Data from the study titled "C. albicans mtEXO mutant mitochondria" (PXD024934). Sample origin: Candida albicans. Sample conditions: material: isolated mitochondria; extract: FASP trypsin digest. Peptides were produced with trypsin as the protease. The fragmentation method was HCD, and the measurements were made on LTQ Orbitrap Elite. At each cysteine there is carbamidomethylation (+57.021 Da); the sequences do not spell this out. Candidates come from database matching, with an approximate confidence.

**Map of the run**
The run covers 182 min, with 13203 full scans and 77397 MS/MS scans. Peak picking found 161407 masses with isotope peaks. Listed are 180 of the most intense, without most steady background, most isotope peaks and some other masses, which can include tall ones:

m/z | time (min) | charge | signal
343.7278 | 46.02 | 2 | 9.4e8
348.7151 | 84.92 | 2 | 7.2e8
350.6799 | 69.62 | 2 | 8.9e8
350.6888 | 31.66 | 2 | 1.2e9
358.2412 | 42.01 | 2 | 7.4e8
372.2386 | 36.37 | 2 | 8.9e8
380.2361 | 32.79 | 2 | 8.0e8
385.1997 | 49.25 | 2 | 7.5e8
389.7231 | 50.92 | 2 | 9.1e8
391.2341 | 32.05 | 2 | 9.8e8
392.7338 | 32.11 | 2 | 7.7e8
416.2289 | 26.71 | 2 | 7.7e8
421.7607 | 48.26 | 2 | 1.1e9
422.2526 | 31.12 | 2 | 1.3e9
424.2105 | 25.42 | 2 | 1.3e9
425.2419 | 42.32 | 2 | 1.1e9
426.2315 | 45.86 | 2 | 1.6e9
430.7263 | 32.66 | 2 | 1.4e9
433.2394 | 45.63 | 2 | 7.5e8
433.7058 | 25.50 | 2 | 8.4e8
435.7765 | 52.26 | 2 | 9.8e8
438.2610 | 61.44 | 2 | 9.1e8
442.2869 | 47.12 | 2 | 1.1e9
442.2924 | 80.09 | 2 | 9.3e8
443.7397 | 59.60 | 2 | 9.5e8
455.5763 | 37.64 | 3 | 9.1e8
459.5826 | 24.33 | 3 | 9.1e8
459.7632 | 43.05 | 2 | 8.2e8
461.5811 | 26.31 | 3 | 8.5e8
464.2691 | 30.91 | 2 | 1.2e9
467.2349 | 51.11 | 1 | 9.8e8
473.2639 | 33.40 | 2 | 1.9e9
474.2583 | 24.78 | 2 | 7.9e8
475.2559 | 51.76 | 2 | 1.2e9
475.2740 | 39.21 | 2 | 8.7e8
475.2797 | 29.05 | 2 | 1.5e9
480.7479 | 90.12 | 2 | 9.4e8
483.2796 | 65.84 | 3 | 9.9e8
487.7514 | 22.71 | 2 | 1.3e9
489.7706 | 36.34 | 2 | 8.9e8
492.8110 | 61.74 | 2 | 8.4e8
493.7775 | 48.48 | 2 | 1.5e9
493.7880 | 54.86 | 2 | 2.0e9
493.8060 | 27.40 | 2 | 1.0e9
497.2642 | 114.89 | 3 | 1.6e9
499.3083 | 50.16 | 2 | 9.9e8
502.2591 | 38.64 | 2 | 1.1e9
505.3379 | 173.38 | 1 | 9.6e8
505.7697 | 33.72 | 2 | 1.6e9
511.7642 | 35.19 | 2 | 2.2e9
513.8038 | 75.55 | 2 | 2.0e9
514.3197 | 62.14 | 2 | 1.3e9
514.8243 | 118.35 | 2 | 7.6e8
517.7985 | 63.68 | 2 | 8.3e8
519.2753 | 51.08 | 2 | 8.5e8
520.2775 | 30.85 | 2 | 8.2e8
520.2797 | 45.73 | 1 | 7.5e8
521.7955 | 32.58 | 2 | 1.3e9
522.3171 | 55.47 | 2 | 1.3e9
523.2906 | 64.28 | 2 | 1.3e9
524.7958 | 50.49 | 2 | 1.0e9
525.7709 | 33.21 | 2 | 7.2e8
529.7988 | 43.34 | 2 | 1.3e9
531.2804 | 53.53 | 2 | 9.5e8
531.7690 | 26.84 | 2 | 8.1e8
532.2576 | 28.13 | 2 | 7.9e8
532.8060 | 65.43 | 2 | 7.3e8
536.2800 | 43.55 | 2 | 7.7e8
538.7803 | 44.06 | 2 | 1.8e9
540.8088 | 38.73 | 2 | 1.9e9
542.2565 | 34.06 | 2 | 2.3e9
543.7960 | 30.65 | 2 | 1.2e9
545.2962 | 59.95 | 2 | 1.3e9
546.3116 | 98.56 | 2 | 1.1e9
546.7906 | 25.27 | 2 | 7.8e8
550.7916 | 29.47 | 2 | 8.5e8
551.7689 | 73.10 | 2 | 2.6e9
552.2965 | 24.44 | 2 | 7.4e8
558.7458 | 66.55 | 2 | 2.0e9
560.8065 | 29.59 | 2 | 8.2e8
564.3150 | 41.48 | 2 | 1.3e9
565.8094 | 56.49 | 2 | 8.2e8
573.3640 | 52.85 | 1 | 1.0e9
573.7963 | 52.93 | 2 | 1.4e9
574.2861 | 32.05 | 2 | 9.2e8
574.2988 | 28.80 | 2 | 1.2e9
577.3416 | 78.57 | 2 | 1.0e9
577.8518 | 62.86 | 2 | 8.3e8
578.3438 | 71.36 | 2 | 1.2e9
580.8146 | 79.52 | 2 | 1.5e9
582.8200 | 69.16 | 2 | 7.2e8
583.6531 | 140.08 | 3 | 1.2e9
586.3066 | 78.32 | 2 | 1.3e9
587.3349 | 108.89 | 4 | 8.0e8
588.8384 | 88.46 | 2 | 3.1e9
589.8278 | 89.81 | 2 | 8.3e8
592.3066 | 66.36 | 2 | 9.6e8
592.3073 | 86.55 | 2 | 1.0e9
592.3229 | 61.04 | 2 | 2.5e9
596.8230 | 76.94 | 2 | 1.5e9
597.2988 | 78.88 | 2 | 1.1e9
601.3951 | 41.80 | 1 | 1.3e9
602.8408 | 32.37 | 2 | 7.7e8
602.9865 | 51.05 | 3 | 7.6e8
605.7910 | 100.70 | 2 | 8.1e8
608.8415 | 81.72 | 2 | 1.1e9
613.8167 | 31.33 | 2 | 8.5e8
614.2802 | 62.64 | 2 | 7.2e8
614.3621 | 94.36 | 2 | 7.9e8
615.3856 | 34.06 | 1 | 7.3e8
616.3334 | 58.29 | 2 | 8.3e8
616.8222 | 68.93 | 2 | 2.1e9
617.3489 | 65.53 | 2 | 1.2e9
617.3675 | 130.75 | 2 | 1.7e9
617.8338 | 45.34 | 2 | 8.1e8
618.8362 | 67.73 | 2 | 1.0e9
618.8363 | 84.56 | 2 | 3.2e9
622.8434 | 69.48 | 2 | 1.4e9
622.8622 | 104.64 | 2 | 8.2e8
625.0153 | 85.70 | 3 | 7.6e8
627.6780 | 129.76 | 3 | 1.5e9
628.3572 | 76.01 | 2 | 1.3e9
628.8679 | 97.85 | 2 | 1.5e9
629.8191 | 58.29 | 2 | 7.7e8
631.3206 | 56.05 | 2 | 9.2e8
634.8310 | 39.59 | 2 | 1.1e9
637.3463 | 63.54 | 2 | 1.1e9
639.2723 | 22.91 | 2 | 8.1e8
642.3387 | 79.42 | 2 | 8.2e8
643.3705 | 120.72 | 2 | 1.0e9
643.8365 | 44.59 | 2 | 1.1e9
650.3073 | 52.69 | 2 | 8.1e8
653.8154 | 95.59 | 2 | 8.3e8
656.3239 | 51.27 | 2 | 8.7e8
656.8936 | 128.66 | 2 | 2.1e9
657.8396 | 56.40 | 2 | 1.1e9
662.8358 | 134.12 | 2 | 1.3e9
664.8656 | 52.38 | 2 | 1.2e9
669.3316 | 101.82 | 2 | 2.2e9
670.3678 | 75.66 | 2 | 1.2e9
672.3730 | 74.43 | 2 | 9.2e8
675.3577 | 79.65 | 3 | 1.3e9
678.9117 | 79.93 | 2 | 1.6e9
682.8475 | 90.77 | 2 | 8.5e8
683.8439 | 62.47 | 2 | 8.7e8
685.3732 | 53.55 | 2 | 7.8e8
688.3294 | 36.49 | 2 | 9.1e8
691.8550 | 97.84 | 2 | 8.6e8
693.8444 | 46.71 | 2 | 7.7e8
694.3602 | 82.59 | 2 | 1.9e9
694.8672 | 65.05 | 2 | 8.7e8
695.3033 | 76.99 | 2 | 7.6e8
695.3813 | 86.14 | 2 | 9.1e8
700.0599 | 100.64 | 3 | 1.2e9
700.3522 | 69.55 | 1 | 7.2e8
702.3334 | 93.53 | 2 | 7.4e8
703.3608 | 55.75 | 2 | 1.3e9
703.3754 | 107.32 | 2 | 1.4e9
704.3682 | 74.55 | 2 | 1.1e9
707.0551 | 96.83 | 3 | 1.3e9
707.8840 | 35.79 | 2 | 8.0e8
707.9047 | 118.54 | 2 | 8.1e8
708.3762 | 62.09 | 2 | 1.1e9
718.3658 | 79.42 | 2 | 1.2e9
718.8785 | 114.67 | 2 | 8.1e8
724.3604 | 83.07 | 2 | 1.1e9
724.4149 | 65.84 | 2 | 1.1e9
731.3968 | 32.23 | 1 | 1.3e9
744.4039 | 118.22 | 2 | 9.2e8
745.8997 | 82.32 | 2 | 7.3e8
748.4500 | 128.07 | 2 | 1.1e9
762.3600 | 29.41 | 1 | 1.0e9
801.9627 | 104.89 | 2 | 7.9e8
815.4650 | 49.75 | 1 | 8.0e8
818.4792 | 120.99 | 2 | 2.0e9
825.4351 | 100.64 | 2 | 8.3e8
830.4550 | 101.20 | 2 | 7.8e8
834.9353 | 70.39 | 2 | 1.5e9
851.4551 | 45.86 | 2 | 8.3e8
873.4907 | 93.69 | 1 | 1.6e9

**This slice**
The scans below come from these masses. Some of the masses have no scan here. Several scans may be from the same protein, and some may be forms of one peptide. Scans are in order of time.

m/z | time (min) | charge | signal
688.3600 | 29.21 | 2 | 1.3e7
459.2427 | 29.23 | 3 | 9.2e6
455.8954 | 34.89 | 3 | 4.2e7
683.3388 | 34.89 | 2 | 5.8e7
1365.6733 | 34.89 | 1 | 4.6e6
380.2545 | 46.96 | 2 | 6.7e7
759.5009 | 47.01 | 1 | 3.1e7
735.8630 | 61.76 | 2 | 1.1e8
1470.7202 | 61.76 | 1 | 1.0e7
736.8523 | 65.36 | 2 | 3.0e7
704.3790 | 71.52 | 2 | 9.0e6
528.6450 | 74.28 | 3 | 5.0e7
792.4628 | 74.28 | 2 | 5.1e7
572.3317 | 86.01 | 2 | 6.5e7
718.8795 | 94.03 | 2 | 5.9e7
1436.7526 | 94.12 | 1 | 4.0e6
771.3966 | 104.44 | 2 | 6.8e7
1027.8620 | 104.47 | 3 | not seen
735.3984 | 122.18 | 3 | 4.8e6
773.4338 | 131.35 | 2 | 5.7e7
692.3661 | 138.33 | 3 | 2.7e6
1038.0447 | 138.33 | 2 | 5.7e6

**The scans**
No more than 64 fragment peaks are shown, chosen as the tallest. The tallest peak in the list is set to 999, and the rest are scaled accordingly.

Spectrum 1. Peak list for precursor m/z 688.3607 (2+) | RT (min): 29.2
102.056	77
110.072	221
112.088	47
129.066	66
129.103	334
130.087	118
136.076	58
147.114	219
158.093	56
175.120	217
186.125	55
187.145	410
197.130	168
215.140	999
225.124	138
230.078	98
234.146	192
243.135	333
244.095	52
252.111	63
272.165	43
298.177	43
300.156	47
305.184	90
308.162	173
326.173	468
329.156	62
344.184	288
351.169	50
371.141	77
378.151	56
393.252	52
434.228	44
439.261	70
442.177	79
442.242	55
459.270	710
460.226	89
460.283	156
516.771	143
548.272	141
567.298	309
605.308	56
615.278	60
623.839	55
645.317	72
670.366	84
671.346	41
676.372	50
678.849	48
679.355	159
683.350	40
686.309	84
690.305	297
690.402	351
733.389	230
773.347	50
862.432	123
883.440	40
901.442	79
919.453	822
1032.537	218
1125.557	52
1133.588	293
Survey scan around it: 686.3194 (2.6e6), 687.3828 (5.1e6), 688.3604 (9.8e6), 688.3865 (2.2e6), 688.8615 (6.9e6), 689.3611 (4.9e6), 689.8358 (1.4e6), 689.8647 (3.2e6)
Assigned peaks:
a_2 215.140
y_9 919.453
b_3-H2O 326.173
y_1-H2O 129.103
b_2 243.135
y_11²⁺ 567.298
y_11 1133.588
b_3 344.184
y_7 733.389
y_1 147.114
y_10 1032.537
y_2 234.146
precursor-H2O²⁺ 679.355
y_10²⁺ 516.771
y_5 548.272
b_2-H2O 225.124
y_8 862.432
y_1-NH3 130.087
y_3 305.184
y_9²⁺ 460.226
y_9-H2O 901.442
a_1 102.056
b_4-H2O 439.261
internal GK 186.125
y_12²⁺ 623.839
internal NE 244.095
b_11-NH3 1125.557
y_6 676.372
internal IGE 300.156
y_4 434.228
First choice: EITIGEGKNEASK - 99%

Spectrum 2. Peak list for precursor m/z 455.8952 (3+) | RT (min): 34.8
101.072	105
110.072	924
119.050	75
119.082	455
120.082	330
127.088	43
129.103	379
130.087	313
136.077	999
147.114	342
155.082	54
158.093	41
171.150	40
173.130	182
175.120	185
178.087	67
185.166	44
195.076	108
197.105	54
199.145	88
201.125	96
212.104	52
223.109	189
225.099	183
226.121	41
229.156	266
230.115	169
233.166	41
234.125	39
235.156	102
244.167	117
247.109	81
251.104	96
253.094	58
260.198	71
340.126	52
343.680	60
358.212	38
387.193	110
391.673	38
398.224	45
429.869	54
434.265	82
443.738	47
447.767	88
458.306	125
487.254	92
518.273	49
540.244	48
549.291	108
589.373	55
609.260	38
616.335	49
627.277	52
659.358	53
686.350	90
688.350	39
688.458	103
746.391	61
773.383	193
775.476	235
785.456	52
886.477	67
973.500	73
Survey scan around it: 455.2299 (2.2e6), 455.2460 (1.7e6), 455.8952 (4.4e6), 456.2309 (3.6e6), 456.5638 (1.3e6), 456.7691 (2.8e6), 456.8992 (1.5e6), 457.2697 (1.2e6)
Assigned peaks:
imm. Y 136.077
imm. H 110.072
y_1-H2O 129.103
y_1 147.114
y_1-NH3 130.087
y_7 773.383
internal YS-CO 223.109
internal SH 225.099
internal SL-CO 173.130
b_2 230.115
y_7²⁺ 387.193
y_5 549.291
imm. Q 101.072
internal YS 251.104
internal SL 201.125
y_9²⁺ 487.254
y_6 686.350
y_4 434.265
y_9 973.500
y_2 260.198
y_6²⁺ 343.680
internal HD 253.094
internal SH-CO 197.105
internal SHD 340.126
b_2-H2O 212.104
y_8²⁺ 443.738
First choice: TQYSLSHDSSLK - 99%

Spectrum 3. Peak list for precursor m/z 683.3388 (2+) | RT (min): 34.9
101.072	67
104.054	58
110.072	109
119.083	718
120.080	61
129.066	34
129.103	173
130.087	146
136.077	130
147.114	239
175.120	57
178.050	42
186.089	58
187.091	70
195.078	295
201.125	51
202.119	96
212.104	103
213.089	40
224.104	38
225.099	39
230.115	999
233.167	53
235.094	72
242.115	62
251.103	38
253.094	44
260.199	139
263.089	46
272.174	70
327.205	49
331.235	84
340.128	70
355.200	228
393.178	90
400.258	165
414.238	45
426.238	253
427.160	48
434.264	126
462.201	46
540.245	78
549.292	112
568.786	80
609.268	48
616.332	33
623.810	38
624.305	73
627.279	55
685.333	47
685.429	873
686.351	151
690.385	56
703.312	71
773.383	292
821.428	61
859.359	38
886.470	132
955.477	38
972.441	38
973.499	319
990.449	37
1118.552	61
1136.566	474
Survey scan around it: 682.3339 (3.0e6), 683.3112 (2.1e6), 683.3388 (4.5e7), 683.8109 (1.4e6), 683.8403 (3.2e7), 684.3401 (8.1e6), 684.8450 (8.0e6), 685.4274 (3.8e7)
Same neutral mass as scan 2, at another charge and at about the same time. Recurring here: scan 2's b_2, y_1, y_2, y_4, y_5, y_6, y_7 and y_9.
Assigned peaks:
b_2 230.115
y_10 1136.566
y_9 973.499
y_7 773.383
y_1 147.114
y_1-H2O 129.103
y_6 686.351
y_1-NH3 130.087
y_2 260.199
y_8 886.470
imm. Y 136.077
y_4 434.264
y_5 549.292
imm. H 110.072
b_2-H2O 212.104
a_2 202.119
b_3 393.178
y_10²⁺ 568.786
y_11-NH3²⁺ 624.305
internal SHD 340.128
imm. Q 101.072
y_10-H2O 1118.552
internal SL 201.125
internal SHDS 427.160
b_4-H2O 462.201
internal HD 253.094
b_2-NH3 213.089
internal SH 225.099
y_11-H2O²⁺ 623.810
internal YS 251.103
First choice: TQYSLSHDSSLK - 99%

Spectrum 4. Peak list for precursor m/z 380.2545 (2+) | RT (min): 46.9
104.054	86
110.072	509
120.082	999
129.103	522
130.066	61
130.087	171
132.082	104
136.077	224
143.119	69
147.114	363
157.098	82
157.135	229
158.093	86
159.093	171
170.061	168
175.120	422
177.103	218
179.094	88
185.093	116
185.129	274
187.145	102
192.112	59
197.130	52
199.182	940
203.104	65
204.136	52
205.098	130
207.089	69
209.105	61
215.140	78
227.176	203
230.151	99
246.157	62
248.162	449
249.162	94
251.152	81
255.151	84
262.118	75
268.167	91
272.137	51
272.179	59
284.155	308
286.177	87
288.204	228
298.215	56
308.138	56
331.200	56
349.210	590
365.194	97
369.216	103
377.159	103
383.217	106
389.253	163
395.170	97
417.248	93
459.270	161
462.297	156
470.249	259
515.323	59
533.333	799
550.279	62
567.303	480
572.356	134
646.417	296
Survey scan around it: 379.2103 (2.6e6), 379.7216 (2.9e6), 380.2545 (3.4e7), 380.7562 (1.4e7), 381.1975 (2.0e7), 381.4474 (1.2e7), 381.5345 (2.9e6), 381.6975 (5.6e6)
Assigned peaks:
a_2 199.182
y_5 533.333
y_3 349.210
y_1-H2O 129.103
y_2 248.162
y_1 147.114
y_6 646.417
b_2 227.176
y_1-NH3 130.087
y_4 462.297
y_2-H2O 230.151
internal AIT-H2O 268.167
internal AIT 286.177
y_5-H2O 515.323
b_3 298.215
y_3-H2O 331.200
First choice: LLAITTK - 99%

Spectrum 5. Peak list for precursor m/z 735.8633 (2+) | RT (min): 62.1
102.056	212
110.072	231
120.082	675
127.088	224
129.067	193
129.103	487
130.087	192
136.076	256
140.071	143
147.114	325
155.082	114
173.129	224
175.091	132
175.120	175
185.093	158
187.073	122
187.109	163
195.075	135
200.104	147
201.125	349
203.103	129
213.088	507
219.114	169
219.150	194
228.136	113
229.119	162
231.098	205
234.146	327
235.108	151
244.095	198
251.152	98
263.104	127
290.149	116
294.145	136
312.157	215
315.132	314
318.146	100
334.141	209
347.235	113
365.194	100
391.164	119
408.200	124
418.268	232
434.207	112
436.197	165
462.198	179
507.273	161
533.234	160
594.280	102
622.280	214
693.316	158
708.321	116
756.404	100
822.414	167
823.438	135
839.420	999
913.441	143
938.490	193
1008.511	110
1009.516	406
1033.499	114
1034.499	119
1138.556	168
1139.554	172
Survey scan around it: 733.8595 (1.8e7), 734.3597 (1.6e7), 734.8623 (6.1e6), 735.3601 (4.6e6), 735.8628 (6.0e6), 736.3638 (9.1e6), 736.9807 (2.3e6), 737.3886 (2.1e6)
Assigned peaks:
y_7 839.420
imm. F 120.082
y_1-H2O 129.103
y_2-NH3 201.125
y_1 147.114
b_4 315.132
imm. H 110.072
internal PSNHW 622.280
internal ADF 334.141
internal GAD 244.095
y_8 938.490
b_2 129.067
y_1-NH3 130.087
b_5 462.198
internal PSNH 436.197
b_6 533.234
internal PSNHWA 693.316
b_3 200.104
internal GADF 391.164
a_5 434.207
First choice: AGADFAVPSNHWAK - 99%

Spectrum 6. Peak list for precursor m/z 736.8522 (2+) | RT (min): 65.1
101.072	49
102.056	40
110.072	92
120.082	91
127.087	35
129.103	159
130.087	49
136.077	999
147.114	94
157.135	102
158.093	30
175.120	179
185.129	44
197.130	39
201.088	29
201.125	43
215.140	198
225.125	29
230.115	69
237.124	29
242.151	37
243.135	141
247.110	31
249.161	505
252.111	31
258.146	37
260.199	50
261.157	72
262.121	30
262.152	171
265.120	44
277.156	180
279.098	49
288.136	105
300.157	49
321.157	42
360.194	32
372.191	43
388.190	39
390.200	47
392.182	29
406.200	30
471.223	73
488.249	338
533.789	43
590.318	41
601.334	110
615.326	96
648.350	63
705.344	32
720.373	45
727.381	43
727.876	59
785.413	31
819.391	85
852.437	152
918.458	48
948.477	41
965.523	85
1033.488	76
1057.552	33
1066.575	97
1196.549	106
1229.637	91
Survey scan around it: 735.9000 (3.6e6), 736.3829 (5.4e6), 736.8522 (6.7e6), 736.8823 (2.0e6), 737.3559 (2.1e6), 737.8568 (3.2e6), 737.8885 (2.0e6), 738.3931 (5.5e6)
Assigned peaks:
imm. Y 136.077
a_2 249.161
b_2 277.156
y_1-H2O 129.103
y_10 1196.549
y_1 147.114
y_7 819.391
y_9 1033.488
y_2 261.157
y_1-NH3 130.087
y_8 918.458
y_3 390.200
y_3-H2O 372.191
y_5 590.318
imm. E 102.056
y_6 705.344
internal LYD 392.182
First choice: YLYDVNDTVENK - 99%
Probable second peptide in the scan: ELYTLNHLPESR, charge 2, m/z 736.38; its peaks: y_1 175.120, b_2 243.135, y_2 262.152, b_3 406.200, y_4 488.249, y_5 601.334, y_7 852.437, y_8 965.523, y_9 1066.575, y_10 1229.637

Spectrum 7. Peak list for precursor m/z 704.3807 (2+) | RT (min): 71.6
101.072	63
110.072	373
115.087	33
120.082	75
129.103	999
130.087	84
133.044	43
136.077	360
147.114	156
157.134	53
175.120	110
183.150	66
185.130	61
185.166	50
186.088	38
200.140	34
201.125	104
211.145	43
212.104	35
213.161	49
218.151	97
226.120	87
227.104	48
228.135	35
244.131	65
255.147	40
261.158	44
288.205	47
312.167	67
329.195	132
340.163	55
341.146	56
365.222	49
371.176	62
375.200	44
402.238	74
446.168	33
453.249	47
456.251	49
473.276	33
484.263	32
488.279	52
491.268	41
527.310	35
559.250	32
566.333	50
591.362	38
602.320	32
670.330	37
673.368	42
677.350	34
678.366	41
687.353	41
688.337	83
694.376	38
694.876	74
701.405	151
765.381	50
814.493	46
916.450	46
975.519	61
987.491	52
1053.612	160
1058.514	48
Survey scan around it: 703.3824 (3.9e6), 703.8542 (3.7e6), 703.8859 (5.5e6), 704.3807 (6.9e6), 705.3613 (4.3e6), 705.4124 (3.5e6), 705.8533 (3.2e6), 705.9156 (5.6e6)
Assigned peaks:
y_1-H2O 129.103
imm. Y 136.077
y_1 147.114
y_6 701.405
y_2-NH3 201.125
y_2 218.151
y_1-NH3 130.087
b_6-NH3 688.337
precursor-NH3²⁺ 694.876
a_1 101.072
internal PIC 371.176
y_7 814.493
imm. C(cam) 133.044
y_4 491.268
b_6-H2O 687.353
precursor-H2O²⁺ 694.376
b_2 186.088
y_2-H2O 200.140
b_4-H2O 446.168
internal LPIC 484.263
First choice: QGYDKLPICIAK picked at isotope +2 - 90%

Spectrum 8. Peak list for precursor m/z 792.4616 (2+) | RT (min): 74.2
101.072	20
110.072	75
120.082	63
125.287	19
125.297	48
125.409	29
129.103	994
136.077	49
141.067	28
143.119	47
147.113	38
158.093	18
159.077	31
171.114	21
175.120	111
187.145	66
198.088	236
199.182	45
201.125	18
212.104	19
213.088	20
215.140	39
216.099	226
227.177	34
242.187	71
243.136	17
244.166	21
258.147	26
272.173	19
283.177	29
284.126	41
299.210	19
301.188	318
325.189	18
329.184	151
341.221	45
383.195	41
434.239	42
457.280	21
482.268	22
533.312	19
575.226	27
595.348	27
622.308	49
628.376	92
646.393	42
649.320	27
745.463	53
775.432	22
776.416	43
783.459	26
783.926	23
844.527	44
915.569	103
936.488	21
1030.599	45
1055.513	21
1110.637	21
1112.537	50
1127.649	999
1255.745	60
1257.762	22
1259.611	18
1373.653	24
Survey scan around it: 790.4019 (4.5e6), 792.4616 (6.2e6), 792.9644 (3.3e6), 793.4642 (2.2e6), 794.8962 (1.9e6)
Assigned peaks:
y_11 1127.649
a_4 301.188
b_3-H2O 198.088
b_3 216.099
b_4 329.184
y_1 175.120
y_9 915.569
y_12²⁺ 628.376
internal LK 242.187
y_12 1255.745
y_7 745.463
internal GL-CO 143.119
y_10 1030.599
y_8 844.527
y_4 434.239
y_6 646.393
internal PDA 284.126
internal PDAV 383.195
b_2 159.077
b_2-H2O 141.067
internal PDAVVL 595.348
precursor-H2O²⁺ 783.459
internal SGL 258.147
internal PDAVV 482.268
b_5 457.280
internal GL 171.114
internal PD 213.088
internal GLK 299.210
y_5 533.312
y_1-NH3 158.093
First choice: ASGLKPDAVVLVATSR - 99%

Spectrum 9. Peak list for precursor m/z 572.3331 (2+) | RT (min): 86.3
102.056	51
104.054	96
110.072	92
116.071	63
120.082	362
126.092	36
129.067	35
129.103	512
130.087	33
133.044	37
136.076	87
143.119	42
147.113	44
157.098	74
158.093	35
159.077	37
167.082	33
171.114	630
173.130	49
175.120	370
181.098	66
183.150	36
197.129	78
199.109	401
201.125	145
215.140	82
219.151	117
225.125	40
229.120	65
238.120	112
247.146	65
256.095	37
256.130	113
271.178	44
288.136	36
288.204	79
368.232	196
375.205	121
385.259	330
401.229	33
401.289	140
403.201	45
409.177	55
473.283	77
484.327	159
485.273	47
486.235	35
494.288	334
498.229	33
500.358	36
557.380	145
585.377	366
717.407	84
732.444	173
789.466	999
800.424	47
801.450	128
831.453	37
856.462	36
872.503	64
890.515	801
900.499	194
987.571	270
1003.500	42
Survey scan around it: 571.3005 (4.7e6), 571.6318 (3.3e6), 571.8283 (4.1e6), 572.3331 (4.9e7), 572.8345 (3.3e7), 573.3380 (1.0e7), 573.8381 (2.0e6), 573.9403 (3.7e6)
Assigned peaks:
y_7 789.466
y_8 890.515
internal PT-CO 171.114
a_2 129.103
internal PT 199.109
y_1 175.120
y_5 585.377
imm. F 120.082
y_9²⁺ 494.288
y_3 385.259
y_9 987.571
y_3-NH3 368.232
y_6 732.444
y_4 484.327
internal TV 201.125
internal PTG 256.130
internal PTG-H2O 238.120
y_2 288.204
internal VP 197.129
b_2 157.098
internal PT-H2O 181.098
y_8-H2O 872.503
internal TV-CO 173.130
internal PTGF 403.201
y_2-NH3 271.178
internal TG 159.077
b_9 856.462
y_1-NH3 158.093
First choice: GVPTGFTVPIR - 99%

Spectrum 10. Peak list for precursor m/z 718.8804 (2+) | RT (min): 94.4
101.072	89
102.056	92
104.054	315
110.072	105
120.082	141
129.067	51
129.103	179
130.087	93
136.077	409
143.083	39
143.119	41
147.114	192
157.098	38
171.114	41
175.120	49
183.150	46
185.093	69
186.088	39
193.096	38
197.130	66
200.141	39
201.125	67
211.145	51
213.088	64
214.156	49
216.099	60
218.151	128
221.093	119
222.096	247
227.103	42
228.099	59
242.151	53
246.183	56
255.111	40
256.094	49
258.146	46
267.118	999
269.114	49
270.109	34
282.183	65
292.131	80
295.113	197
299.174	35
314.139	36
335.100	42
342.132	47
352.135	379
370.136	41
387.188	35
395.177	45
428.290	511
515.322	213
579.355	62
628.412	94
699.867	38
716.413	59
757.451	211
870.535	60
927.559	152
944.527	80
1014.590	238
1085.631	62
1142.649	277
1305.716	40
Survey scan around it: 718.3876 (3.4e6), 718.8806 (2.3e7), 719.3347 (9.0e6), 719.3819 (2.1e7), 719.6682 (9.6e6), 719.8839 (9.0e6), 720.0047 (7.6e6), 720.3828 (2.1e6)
Assigned peaks:
a_2 267.118
y_4 428.290
imm. Y 136.077
b_3 352.135
imm. M 104.054
y_12 1142.649
y_10 1014.590
y_5 515.322
y_7 757.451
b_2 295.113
y_1 147.114
y_1-H2O 129.103
y_9 927.559
y_2 218.151
internal YG 221.093
y_6 628.412
y_1-NH3 130.087
imm. E 102.056
internal GA-CO 101.072
internal YGA 292.131
internal SP 185.093
y_2-NH3 201.125
internal PLA 282.183
y_11 1085.631
y_8 870.535
internal GAS 216.099
internal PL 211.145
internal GA 129.067
internal PL-CO 183.150
internal SGI 258.146
internal GI 171.114
internal GI-CO 143.119
y_13 1305.716
y_2-H2O 200.141
internal SP-CO 157.098
internal YG-CO 193.096
internal SGIE 387.188
First choice: MYGASGIELSPLAK - 99%

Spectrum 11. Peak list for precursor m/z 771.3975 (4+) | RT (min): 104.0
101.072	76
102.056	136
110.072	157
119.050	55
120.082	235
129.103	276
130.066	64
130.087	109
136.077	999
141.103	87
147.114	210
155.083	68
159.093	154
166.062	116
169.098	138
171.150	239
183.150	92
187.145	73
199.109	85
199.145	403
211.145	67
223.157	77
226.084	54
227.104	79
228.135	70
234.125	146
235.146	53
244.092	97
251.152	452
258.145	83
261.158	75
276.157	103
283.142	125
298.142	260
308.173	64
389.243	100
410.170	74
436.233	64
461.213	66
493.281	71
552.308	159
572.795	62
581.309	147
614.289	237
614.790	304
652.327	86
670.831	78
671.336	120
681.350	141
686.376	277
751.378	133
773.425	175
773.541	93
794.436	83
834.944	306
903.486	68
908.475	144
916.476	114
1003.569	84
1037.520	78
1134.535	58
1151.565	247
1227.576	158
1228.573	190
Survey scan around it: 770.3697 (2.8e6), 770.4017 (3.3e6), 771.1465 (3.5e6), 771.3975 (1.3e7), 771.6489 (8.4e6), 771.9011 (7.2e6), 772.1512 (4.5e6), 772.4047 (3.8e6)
Assigned peaks:
imm. Y 136.077
b_2 251.152
b_17²⁺ 834.944
b_14²⁺ 686.376
y_1-H2O 129.103
internal PAE 298.142
y_9 1151.565
y_1 147.114
y_4 552.308
imm. H 110.072
b_12²⁺ 581.309
y_7 908.475
y_5 681.350
internal PA 169.098
imm. E 102.056
b_8 751.378
internal PGQ 283.142
b_18²⁺ 916.476
y_1-NH3 130.087
y_2 276.157
y_3 389.243
internal NE 244.092
internal PL-CO 183.150
internal PA-CO 141.103
y_6 794.436
y_2-H2O 258.145
y_8 1037.520
a_2 223.157
imm. Q 101.072
internal PGQPL 493.281
internal NL 228.135
internal PG 155.083
internal PL 211.145
b_5 436.233
b_3 308.173
b_12-NH3²⁺ 572.795
y_9-NH3 1134.535
internal NE-H2O 226.084
First choice: LHGGATDVKPGQPLPAEYVNENLEYLEK picked at isotope +1 - 99%

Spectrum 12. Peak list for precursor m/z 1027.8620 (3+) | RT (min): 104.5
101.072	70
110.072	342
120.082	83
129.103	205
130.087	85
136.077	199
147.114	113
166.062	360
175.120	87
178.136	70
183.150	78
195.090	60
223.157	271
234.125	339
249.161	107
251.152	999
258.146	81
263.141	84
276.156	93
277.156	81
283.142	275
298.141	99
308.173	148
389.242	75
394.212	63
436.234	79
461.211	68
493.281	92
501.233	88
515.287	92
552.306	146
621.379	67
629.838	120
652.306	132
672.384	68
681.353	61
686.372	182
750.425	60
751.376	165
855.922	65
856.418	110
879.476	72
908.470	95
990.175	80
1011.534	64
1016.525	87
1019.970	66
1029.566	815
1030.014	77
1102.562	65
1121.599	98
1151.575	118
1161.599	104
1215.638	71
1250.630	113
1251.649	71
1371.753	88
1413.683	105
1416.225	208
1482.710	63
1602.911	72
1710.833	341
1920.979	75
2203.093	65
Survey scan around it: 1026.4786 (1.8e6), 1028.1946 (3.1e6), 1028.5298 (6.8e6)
Assigned peaks:
b_2 251.152
imm. H 110.072
y_14 1710.833
internal PGQ 283.142
a_2 223.157
y_26²⁺ 1416.225
y_1-H2O 129.103
imm. Y 136.077
b_14²⁺ 686.372
b_8 751.376
b_3 308.173
y_4 552.306
b_7 652.306
b_13²⁺ 629.838
y_9 1151.575
y_10 1250.630
y_1 147.114
y_14²⁺ iso1 856.418
internal YL-CO 249.161
y_11 1413.683
b_12 1161.599
internal PAE 298.141
y_7 908.470
y_2 276.156
internal PGQPL 493.281
b_14 1371.753
b_11-NH3 1016.525
y_1-NH3 130.087
internal YV 263.141
internal YL 277.156
y_2-H2O 258.146
b_5 436.234
y_16 1920.979
y_3 389.242
b_9 879.476
y_21²⁺ 1215.638
imm. Q 101.072
y_14²⁺ 855.922
y_19 2203.093
y_5 681.353
internal HG 195.090
First choice: LHGGATDVKPGQPLPAEYVNENLEYLEK - 99%

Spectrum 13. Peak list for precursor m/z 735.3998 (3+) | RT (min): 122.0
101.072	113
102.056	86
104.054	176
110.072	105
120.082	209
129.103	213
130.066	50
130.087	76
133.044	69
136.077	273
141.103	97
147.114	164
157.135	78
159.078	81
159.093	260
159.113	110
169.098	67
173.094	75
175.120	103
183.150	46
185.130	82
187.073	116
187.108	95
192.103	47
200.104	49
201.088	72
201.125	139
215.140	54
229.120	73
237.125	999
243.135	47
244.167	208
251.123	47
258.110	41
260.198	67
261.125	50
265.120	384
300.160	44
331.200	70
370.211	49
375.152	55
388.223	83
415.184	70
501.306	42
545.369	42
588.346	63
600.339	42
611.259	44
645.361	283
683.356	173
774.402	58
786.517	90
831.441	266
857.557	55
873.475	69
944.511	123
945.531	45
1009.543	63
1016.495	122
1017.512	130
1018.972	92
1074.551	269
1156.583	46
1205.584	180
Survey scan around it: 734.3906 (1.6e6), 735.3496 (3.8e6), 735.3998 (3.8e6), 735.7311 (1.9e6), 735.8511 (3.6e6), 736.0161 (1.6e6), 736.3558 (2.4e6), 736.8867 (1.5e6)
Assigned peaks:
y_1-H2O 129.103
y_1 147.114
b_10 1016.495
y_8 786.517
imm. E 102.056
y_1-NH3 130.087
imm. C(cam) 133.044
y_2 260.198
y_9 857.557
b_6 600.339
y_5 545.369
First choice: KTGEAITAEDIGCAGAITALLK picked at isotope +1 - 90%

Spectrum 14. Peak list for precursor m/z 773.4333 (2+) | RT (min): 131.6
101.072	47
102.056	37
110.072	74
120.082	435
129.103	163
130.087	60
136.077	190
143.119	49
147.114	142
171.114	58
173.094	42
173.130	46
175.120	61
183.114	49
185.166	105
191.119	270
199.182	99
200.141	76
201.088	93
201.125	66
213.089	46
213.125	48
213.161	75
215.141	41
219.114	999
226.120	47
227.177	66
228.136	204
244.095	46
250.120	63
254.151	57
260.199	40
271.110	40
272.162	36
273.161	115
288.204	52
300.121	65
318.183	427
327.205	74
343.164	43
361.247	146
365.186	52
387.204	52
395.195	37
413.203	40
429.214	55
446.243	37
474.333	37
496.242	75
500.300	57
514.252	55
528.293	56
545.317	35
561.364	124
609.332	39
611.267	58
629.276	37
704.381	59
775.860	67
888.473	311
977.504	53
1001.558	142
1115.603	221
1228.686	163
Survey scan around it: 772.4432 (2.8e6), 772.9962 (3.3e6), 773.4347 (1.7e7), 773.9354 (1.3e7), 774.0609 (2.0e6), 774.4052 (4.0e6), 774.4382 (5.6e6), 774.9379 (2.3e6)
Assigned peaks:
b_2 219.114
imm. F 120.082
b_3 318.183
y_8 888.473
a_2 191.119
y_10 1115.603
internal LN 228.136
y_11 1228.686
y_1-H2O 129.103
y_3 361.247
y_1 147.114
y_9 1001.558
y_5 561.364
internal VL-CO 185.166
internal LN-CO 200.141
internal VL 213.161
internal VLN 327.205
internal SI 201.125
internal PDS 300.121
y_1-NH3 130.087
internal AV 171.114
internal PDSIT 514.252
internal AV-CO 143.119
internal SI-H2O 183.114
internal SI-CO 173.130
internal DP 213.089
internal NID 343.164
internal IT 215.141
y_2 260.199
internal PDSI 413.203
y_4 474.333
b_5 545.317
First choice: FAVLNIDPDSITIK - 99%

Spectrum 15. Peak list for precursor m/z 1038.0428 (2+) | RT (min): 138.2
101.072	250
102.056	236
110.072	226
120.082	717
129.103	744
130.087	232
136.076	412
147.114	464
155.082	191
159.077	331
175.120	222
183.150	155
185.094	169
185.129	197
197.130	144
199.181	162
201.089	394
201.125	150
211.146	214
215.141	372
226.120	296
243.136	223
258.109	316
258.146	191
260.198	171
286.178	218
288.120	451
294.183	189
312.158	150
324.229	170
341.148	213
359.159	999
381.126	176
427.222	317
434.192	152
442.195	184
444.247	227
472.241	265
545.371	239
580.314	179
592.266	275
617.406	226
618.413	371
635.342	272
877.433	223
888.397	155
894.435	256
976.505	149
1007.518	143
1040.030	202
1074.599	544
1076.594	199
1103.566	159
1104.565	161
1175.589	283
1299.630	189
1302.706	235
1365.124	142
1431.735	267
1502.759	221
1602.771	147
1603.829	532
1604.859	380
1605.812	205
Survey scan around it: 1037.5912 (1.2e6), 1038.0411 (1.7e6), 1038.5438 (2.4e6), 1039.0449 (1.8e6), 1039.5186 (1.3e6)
Assigned peaks:
b_4 359.159
y_1-H2O 129.103
y_11 1074.599
y_16 1603.829
y_1 147.114
b_3 288.120
b_2 159.077
internal GEA 258.109
y_14 1431.735
b_5 472.241
y_5 545.371
imm. E 102.056
y_13 1302.706
y_1-NH3 130.087
a_5 444.247
y_15 1502.759
internal AIT 286.178
b_4-H2O 341.148
y_2 260.198
b_9 888.397
First choice: TGEAITAEDIGCAGAITALLK - 99%

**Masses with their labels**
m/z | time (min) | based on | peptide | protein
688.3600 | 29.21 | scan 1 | EITIGEGKNEASK | MIS12
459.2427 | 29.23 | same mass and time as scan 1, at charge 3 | EITIGEGKNEASK | MIS12
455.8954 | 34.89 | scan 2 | TQYSLSHDSSLK | MIS12
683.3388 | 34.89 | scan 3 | TQYSLSHDSSLK | MIS12
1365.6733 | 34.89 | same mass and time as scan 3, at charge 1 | TQYSLSHDSSLK | MIS12
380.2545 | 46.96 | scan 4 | LLAITTK | MIS12
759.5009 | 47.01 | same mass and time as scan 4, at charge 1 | LLAITTK | MIS12
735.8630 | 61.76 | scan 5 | AGADFAVPSNHWAK | MIS12
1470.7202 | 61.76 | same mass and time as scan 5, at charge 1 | AGADFAVPSNHWAK | MIS12
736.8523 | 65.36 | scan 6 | YLYDVNDTVENK | MIS12
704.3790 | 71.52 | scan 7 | QGYDKLPICIAK picked at isotope +2 | MIS12
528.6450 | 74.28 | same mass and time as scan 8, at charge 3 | ASGLKPDAVVLVATSR | MIS12
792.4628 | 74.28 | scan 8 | ASGLKPDAVVLVATSR | MIS12
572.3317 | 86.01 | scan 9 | GVPTGFTVPIR | MIS12
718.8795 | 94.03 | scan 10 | MYGASGIELSPLAK | MIS12
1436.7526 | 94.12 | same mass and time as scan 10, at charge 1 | MYGASGIELSPLAK | MIS12
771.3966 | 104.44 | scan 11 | LHGGATDVKPGQPLPAEYVNENLEYLEK picked at isotope +1 | MIS12
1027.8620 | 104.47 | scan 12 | LHGGATDVKPGQPLPAEYVNENLEYLEK | MIS12
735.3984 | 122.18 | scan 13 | KTGEAITAEDIGCAGAITALLK picked at isotope +1 | MIS12
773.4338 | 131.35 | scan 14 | FAVLNIDPDSITIK | MIS12
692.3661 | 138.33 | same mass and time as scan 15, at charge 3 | TGEAITAEDIGCAGAITALLK | MIS12
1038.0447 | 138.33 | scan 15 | TGEAITAEDIGCAGAITALLK | MIS12

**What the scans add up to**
- Scans 1, 2, 3, 4, 5, 6, 7, 8, 9, 10, 11, 12, 13, 14 and 15: 13 peptides of Mis12p (MIS12, A0A1D8PRL4). These scans cover residues 596-609, 621-633, 676-697, 776-791, 795-822, 866-879, 905-937 and 946-980 of its 1025 residues.